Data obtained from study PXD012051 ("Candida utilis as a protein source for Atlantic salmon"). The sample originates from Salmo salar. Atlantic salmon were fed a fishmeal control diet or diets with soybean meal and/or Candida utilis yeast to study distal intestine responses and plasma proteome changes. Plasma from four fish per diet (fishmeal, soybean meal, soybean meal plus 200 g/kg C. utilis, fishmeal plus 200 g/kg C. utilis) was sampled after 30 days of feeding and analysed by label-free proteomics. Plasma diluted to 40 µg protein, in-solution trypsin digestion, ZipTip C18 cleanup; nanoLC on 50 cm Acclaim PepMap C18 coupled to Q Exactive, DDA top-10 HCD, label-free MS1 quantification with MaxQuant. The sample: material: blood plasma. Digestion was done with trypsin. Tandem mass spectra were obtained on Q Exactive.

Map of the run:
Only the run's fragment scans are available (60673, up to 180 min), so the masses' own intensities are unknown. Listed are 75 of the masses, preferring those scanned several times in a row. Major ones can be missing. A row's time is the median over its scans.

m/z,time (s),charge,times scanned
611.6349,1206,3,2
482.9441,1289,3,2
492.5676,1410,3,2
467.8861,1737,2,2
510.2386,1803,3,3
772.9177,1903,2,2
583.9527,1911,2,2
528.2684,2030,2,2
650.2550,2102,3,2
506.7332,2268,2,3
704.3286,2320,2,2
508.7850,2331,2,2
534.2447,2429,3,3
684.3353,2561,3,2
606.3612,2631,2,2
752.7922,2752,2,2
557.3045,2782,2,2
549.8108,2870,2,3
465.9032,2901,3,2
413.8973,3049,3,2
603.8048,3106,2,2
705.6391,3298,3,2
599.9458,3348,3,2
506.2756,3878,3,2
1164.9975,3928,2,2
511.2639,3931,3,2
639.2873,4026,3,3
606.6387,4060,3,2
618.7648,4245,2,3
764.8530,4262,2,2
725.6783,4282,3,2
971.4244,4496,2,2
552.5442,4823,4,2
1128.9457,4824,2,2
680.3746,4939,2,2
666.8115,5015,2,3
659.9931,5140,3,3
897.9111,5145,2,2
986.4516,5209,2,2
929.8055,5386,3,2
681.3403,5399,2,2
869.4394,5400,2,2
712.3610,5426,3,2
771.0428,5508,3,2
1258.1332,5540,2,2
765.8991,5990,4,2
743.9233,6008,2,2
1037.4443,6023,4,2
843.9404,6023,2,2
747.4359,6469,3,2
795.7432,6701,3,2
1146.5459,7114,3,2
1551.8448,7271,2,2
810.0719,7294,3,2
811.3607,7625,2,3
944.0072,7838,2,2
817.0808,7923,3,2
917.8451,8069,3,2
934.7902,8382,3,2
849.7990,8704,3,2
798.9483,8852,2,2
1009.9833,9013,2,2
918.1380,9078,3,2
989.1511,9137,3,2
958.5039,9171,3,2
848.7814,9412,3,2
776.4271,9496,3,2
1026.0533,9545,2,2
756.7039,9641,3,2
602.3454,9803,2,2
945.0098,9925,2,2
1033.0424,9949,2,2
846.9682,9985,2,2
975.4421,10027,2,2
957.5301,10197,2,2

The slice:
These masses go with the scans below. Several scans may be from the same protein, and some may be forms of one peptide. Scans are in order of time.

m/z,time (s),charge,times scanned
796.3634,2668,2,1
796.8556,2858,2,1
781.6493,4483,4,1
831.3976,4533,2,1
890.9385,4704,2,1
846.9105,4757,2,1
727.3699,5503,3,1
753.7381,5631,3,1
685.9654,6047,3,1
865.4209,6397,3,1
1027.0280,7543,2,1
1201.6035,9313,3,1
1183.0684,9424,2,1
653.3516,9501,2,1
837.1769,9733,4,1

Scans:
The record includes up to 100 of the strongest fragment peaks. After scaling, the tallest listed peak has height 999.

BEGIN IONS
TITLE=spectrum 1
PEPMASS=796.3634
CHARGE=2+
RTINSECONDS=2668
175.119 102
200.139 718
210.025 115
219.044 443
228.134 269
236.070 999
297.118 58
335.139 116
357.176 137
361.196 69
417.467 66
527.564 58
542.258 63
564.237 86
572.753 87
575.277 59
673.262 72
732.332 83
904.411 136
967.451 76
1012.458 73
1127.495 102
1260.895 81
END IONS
Best hit: NIEGQKENAC[Carbamidomethyl]LVC[Carbamidomethyl]G
Posterior probability: 0.90
Close rivals: none
Peak identities:
a2 200.139
b2 228.134
y2 236.070
y3 335.139
b3 357.176
b5 542.258
b10-NH3^2 564.237
b10^2 572.753
b9-NH3 967.451

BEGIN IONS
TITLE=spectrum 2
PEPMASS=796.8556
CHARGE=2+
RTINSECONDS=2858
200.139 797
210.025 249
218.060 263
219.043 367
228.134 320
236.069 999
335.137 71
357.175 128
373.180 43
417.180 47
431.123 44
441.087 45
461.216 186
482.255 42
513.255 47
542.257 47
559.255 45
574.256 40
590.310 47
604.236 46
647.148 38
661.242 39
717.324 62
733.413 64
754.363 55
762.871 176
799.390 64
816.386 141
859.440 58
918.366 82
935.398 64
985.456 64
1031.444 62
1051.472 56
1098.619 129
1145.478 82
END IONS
Compared with scan 1, this peptide measures about 0.98 Da heavier. Shared peaks include scan 1's b2, b3, b5, y2 and y3.
Best hit: NIEGQKEN[Deamidated]AC[Carbamidomethyl]LVC[Carbamidomethyl]G
Posterior probability: 0.95
Close rivals: none
Peak identities:
a2 200.139
y2-H2O 218.060
b2 228.134
y2 236.069
y3 335.137
b3 357.175
b5 542.257
b7 799.390
b9 985.456
b10 1145.478

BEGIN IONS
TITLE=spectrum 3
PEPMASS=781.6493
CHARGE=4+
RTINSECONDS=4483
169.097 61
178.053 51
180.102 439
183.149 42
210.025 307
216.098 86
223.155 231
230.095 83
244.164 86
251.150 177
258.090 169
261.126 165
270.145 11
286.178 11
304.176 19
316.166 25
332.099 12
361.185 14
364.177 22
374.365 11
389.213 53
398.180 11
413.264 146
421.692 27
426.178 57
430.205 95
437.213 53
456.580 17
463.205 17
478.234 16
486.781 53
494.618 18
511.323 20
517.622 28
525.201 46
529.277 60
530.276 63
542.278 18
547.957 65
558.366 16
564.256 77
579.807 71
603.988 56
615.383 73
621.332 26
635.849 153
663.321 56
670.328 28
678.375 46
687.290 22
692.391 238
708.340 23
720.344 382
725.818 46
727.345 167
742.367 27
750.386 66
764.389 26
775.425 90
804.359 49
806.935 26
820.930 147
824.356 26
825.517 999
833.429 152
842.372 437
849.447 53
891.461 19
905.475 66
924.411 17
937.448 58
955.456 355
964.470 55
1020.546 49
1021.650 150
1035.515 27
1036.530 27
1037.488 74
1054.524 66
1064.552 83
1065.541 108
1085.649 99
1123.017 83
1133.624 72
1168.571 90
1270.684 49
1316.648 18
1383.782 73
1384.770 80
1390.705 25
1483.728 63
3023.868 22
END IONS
Best hit: HIADLAGHKDVILPC[Carbamidomethyl]PAFNVIN[Deamidated]GGSHAGNK
Posterior probability: 0.90
Close rivals: none
Peak identities:
a2 223.155
b2 251.150
b3-H2O 304.176
int PAF 316.166
int FNV 361.185
y8^2 364.177
y4 389.213
y9^2 421.692
int PC[Carbamidomethyl]PA 426.178
int PAFN 430.205
b4 437.213
y10^2 478.234
int PAFNV 529.277
b6 621.332
b12^2 635.849
y7 670.328
int PC[Carbamidomethyl]PAFN 687.290
b13^2 692.391
y8 727.345
y15^2 742.367
b15^2 820.930
y9-H2O 824.356
y9 842.372
y10-H2O 937.448
y10 955.456
y11-NH3 1037.488
y11 1054.524
y12 1168.571
b12 1270.684
b13 1383.782
y15 1483.728

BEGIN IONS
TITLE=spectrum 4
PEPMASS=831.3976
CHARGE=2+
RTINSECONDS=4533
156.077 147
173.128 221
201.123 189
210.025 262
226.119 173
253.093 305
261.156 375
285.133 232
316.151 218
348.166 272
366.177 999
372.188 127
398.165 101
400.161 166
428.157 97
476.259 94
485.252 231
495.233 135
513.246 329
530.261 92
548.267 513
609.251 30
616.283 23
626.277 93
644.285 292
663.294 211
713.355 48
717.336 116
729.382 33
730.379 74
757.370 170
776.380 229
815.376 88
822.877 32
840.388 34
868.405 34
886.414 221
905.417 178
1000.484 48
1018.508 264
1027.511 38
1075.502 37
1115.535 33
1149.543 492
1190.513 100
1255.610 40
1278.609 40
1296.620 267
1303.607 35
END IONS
Best hit: IDHFMLELDGTENK
Posterior probability: 0.99
Close rivals: none
Peak identities:
a2 201.123
int DH 253.093
y2 261.156
int HF 285.133
b3-H2O 348.166
b3 366.177
y3-H2O 372.188
int DHF 400.161
a4 485.252
b4-H2O 495.233
b4 513.246
y5-H2O 530.261
y5 548.267
b5-H2O 626.277
b5 644.285
y6 663.294
y12^2 717.336
b6 757.370
y7 776.380
p-NH3^2 822.877
b7-H2O 868.405
b7 886.414
y8 905.417
y9 1018.508
y10 1149.543
y11-H2O 1278.609
y11 1296.620

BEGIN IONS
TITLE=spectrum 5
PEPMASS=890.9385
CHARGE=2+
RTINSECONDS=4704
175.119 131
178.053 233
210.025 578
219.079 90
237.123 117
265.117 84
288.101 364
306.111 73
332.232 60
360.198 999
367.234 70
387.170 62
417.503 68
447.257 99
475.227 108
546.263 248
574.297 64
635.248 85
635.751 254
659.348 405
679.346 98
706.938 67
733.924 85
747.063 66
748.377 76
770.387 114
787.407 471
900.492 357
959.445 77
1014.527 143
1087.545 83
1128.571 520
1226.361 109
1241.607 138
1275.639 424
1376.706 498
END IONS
Best hit: MSSVTFNNIQLADGQR
Posterior probability: 0.99
Close rivals: none
Peak identities:
y1 175.119
b2 219.079
b3-H2O 288.101
b3 306.111
y3 360.198
b4-H2O 387.170
y4 475.227
y5 546.263
y6 659.348
y7-NH3 770.387
y7 787.407
y8 900.492
y9 1014.527
y10 1128.571
y11 1275.639
y12 1376.706

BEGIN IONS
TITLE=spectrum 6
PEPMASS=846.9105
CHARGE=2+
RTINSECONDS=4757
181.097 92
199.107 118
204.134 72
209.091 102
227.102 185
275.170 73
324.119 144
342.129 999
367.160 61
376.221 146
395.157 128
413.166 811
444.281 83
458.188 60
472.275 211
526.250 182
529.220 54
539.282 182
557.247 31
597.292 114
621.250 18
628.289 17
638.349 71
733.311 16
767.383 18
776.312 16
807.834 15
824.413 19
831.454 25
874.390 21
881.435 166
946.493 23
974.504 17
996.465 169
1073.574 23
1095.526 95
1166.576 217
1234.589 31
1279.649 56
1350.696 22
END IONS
Best hit: no confident match

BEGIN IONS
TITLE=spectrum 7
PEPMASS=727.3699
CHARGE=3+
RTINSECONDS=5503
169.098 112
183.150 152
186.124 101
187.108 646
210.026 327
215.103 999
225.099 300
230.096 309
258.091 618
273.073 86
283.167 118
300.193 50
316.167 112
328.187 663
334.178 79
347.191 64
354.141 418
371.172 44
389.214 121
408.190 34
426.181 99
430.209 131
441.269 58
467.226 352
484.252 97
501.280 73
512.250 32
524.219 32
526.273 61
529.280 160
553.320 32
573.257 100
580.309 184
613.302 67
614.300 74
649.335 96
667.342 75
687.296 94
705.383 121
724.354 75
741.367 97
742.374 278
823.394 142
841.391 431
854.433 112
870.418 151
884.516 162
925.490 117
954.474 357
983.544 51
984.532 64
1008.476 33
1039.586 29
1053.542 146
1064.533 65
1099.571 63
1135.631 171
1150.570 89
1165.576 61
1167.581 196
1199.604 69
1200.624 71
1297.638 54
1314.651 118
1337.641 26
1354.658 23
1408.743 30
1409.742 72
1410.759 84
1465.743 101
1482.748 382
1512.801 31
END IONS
Best hit: DVILPC[Carbamidomethyl]PAFNVINGGSHAGNK
Posterior probability: 0.99
Close rivals: none
Peak identities:
int PA 169.098
a2 187.108
b2 215.103
int SH 225.099
int PC[Carbamidomethyl]-CO 230.096
int PC[Carbamidomethyl] 258.091
a3 300.193
int PAF 316.167
b3 328.187
int LPC[Carbamidomethyl] 371.172
y4 389.214
int PC[Carbamidomethyl]PA 426.181
int PAFN 430.209
b4 441.269
y5 526.273
int PAFNV 529.280
y6 613.302
y9 841.391
y17^2 870.418
y10 954.474
y11 1053.542
y12-NH3 1150.570
y12 1167.581
y13-NH3 1297.638
y13 1314.651
y15 1482.748

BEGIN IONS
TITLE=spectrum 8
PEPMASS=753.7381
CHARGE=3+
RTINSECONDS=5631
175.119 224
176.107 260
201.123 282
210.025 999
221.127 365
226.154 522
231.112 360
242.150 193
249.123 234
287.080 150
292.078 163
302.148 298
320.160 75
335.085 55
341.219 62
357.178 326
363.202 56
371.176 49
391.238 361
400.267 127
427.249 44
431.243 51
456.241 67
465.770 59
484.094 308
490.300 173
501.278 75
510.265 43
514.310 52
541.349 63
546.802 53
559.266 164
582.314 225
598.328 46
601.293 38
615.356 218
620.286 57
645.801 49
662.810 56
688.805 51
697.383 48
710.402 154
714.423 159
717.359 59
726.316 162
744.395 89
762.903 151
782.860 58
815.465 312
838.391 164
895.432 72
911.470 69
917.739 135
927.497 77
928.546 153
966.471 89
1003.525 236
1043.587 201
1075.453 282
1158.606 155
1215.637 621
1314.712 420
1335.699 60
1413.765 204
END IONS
Best hit: FTAAVDIQVVGDDLTVTNPKR
Posterior probability: 0.99
Close rivals: none
Peak identities:
y1 175.119
a2 221.127
b2-H2O 231.112
int AAV 242.150
b2 249.123
b3-H2O 302.148
b3 320.160
int IQV 341.219
int DIQ 357.178
y3 400.267
int VDIQ 456.241
y4 514.310
y5-NH3 598.328
y5 615.356
y6 714.423
y14-NH3^2 762.903
y7 815.465
b9-H2O 927.497
y8 928.546
y9 1043.587
y10 1158.606
y11 1215.637
y12 1314.712
y13 1413.765

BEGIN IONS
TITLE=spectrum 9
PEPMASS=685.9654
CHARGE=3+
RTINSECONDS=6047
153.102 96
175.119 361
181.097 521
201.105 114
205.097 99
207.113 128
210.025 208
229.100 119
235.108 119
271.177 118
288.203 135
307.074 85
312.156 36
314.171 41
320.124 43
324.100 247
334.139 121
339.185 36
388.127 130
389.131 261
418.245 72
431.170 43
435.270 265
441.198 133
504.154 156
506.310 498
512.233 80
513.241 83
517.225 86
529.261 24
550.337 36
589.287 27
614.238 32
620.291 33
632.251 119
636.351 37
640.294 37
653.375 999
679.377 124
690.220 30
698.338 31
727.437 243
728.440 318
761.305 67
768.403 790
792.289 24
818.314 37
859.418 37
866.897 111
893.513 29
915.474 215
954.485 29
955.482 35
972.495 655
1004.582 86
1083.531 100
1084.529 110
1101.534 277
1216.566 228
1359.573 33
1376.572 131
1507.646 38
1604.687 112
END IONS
Best hit: YC[Carbamidomethyl]KPMC[Carbamidomethyl]N[Deamidated]EGFDFAFLR
Posterior probability: 0.99
Close rivals: none
Peak identities:
y1 175.119
int PM-CO 201.105
int GF 205.097
int PM 229.100
y2-NH3 271.177
y2 288.203
int GFD 320.124
b2 324.100
int EGF 334.139
int PMC[Carbamidomethyl] 389.131
y3-NH3 418.245
y3 435.270
y4 506.310
int C[Carbamidomethyl]KPM 517.225
y5-NH3 636.351
y5 653.375
int PMC[Carbamidomethyl]N[Deamidated]EG 690.220
y6 768.403
y14^2 866.897
y7 915.474
y8-H2O 954.485
y8-H2O+i 955.482
y8 972.495
y9-H2O 1083.531
y9-H2O+i 1084.529
y9 1101.534
y10 1216.566
y11-NH3 1359.573
y12 1507.646
y13 1604.687

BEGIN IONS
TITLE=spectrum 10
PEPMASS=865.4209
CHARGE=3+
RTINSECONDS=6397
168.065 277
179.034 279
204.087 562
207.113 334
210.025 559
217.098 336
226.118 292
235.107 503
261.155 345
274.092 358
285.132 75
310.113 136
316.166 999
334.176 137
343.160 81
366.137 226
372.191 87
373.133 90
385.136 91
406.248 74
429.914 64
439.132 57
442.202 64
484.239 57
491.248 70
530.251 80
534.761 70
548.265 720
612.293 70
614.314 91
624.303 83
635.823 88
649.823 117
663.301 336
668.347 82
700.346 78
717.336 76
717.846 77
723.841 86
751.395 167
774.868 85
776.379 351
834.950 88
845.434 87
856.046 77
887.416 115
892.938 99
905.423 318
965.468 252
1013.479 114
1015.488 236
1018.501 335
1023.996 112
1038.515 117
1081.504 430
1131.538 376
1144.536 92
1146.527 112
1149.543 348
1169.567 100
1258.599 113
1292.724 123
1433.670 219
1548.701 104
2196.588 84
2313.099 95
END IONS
Compared with scan 4, this peptide measures about 932.46 Da heavier. The peaks in common include scan 4's y2, y6, y7, y8, y9, y10 and y12^2.
Best hit: FSVVDQEKIDHFMLELDGTENK
Posterior probability: 0.99
Close rivals: none
Peak identities:
a2 207.113
b2-H2O 217.098
b2 235.107
y2 261.155
int HF 285.132
b3-H2O 316.166
b3 334.176
int VDQ 343.160
y3-H2O 372.191
int DQE 373.133
y4 491.248
b5-H2O 530.251
b5 548.265
b11^2 649.823
y6 663.301
y12^2 717.336
y7 776.379
y8-H2O 887.416
y8 905.423
b17-NH3^2 1015.488
y9 1018.501
b17^2 1023.996
y18^2 1081.504
y10-H2O 1131.538
b10-NH3 1144.536
y10 1149.543
y12 1433.670
y13 1548.701

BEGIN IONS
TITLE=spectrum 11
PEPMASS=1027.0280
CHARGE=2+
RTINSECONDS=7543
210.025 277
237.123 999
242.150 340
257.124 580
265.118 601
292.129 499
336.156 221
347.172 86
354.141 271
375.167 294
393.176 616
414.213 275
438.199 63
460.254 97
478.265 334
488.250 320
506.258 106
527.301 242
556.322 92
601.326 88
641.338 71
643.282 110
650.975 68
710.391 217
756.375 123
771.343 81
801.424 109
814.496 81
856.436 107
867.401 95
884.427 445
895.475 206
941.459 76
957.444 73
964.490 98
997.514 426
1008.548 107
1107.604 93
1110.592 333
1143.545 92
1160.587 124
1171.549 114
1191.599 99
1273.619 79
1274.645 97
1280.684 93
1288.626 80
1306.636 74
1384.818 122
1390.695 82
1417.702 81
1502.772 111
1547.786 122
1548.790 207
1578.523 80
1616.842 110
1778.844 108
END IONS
Best hit: TYAGILQDQVYHILYQQ
Posterior probability: 0.99
Close rivals: none
Peak identities:
a2 237.123
int AGI 242.150
y2-H2O 257.124
b2 265.118
int YAG 292.129
b3 336.156
b4-H2O 375.167
b4 393.176
int YHI 414.213
y3 438.199
a5 478.265
b5-H2O 488.250
b5 506.258
int YHIL 527.301
b6-H2O 601.326
y6 801.424
y7 964.490
y9 1191.599
y10-H2O 1288.626
y10 1306.636
b13 1502.772
y12 1547.786
y12+i 1548.790

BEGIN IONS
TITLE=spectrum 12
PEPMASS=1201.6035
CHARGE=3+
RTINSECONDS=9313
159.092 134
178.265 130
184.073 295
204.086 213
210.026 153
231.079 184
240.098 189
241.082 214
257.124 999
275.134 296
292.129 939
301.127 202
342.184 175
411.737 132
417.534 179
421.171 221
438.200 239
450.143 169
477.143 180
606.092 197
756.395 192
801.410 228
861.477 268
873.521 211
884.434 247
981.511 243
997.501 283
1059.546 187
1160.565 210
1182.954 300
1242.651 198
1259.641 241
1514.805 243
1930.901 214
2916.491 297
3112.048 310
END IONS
Best hit: EKATNVLSDTTVAAM[Oxidation]TYAGILQDQVYHILYQQ picked at isotope +2
Posterior probability: 0.55
Close rivals: none
Peak identities:
y2-H2O 257.124
y2 275.134
y3-NH3 421.171
y3 438.200
y6 801.410
b10 1059.546
b11 1160.565
b12 1259.641

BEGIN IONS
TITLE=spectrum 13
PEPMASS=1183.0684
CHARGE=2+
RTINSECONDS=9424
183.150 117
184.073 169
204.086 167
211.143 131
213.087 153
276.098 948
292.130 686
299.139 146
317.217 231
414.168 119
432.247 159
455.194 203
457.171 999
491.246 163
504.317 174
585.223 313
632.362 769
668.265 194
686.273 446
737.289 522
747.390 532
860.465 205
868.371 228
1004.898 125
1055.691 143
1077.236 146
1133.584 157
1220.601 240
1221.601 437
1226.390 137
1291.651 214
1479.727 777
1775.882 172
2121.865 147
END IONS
Best hit: [Carbamyl]-SYYQTSISTASSWLDSIDGLK
Posterior probability: 0.90
Close rivals: none
Peak identities:
b2-H2O 276.098
int YQ 292.130
y3 317.217
y4 432.247
int YYQ 455.194
b3 457.171
b4 585.223
y6 632.362
b5-H2O 668.265
b5 686.273
y7 747.390
y8 860.465
b7-H2O 868.371
y10 1133.584
y11 1220.601
y12 1291.651
y14 1479.727

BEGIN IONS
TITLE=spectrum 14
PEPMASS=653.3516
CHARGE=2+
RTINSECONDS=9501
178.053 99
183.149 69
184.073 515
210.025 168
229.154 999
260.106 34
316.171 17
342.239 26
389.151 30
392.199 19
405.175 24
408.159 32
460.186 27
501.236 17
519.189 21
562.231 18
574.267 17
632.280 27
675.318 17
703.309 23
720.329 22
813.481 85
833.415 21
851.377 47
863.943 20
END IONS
Best hit: LAMQEFMILPI
Posterior probability: 0.99
Close rivals: none
Peak identities:
y2 229.154
int MQ 260.106
b3 316.171
y3 342.239
int MQE 389.151
int FMI 392.199
int QEF 405.175
int EFM 408.159
int AMQE 460.186
b6-NH3 703.309
b6 720.329
b7 851.377

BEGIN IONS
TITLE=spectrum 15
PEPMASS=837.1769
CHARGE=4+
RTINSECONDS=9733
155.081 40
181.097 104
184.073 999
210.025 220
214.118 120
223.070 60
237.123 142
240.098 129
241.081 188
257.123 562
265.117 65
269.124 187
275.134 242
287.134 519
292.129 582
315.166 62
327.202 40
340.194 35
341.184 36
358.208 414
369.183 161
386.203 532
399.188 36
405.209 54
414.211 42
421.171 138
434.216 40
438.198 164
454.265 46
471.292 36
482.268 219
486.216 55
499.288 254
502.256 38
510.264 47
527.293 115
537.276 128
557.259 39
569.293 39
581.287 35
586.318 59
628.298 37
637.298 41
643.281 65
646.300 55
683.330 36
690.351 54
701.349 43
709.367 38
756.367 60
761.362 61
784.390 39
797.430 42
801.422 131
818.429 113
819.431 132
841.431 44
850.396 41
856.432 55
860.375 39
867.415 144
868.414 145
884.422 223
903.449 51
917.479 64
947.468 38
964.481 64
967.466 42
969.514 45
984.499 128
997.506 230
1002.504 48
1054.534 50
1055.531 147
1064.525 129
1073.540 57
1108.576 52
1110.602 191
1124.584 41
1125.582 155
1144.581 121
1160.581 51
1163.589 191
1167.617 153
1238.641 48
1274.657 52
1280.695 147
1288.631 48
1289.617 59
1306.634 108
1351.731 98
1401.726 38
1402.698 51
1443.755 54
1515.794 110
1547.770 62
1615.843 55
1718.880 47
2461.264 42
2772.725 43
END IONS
Best hit: ATNVLSDTTVAAM[Oxidation]TYAGILQDQVYHILYQQ picked at isotope +2
Posterior probability: 0.90
Close rivals: none
Peak identities:
b2-H2O 155.081
y2-H2O 257.123
b3-H2O 269.124
y2 275.134
b3 287.134
int YAG 292.129
int TNV 315.166
int NVL 327.202
a4 358.208
b4-NH3 369.183
b4 386.203
int LYQ 405.209
int YHI 414.211
y3-NH3 421.171
y3 438.198
a5 471.292
b5-NH3 482.268
b5 499.288
int YHIL 527.293
b6-NH3 569.293
b6 586.318
b7-H2O 683.330
b7 701.349
b8-H2O 784.390
y6 801.422
b9 903.449
y7-NH3 947.468
y7 964.481
b10-H2O 984.499
b10 1002.504
b11-H2O 1055.531
b11 1073.540
b12 1144.581
y10-H2O 1288.631
y10-NH3 1289.617
y10 1306.634
y12 1547.770

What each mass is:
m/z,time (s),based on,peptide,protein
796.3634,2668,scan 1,NIEGQKENAC[Carbamidomethyl]LVC[Carbamidomethyl]G,Uncharacterized protein si:ch1073-126c3.2 (A0A1S3SDM0)
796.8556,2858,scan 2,NIEGQKEN[Deamidated]AC[Carbamidomethyl]LVC[Carbamidomethyl]G,Uncharacterized protein si:ch1073-126c3.2 (A0A1S3SDM0)
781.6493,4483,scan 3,HIADLAGHKDVILPC[Carbamidomethyl]PAFNVIN[Deamidated]GGSHAGNK,ENO3
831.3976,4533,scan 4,IDHFMLELDGTENK,ENO3
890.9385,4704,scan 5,MSSVTFNNIQLADGQR,Thrombospondin-4-B (A0ABM3CPI8)
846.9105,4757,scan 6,unassigned,-
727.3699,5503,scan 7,DVILPC[Carbamidomethyl]PAFNVINGGSHAGNK,ENO3
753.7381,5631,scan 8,FTAAVDIQVVGDDLTVTNPKR,ENO3
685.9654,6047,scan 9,YC[Carbamidomethyl]KPMC[Carbamidomethyl]N[Deamidated]EGFDFAFLR,Uncharacterized protein si:ch1073-126c3.2 (A0A1S3SDM0)
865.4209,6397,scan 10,FSVVDQEKIDHFMLELDGTENK,ENO3
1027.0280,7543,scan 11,TYAGILQDQVYHILYQQ,Apolipoprotein C-II (A0A1S3RXS9)
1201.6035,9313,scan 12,EKATNVLSDTTVAAM[Oxidation]TYAGILQDQVYHILYQQ picked at isotope +2 (uncertain),"Apolipoprotein C-II (A0A1S3RXS9), if the peptide is right"
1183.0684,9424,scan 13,[Carbamyl]-SYYQTSISTASSWLDSIDGLK,Apolipoprotein C-II (A0A1S3RXS9)
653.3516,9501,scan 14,LAMQEFMILPI,ENO3
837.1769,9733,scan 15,ATNVLSDTTVAAM[Oxidation]TYAGILQDQVYHILYQQ picked at isotope +2,Apolipoprotein C-II (A0A1S3RXS9)

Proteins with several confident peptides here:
- Scans 1, 2 and 9: 2 peptides of Uncharacterized protein si:ch1073-126c3.2 (si:ch1073-126c3.2, A0A1S3SDM0). These scans cover residues 119-134 and 207-220 of its 220 residues.
- Scans 3, 4, 7, 8, 10 and 14: 6 peptides of Beta-enolase (ENO3, B5DGQ7). These scans cover residues 82-103, 133-173 and 307-327 of its 434 residues.
- Scans 11, 13 and 15: 3 peptides of Apolipoprotein C-II (LOC106605686, A0A1S3RXS9). These scans cover residues 127-147 and 152-181 of its 181 residues. Scan 12 may belong here too.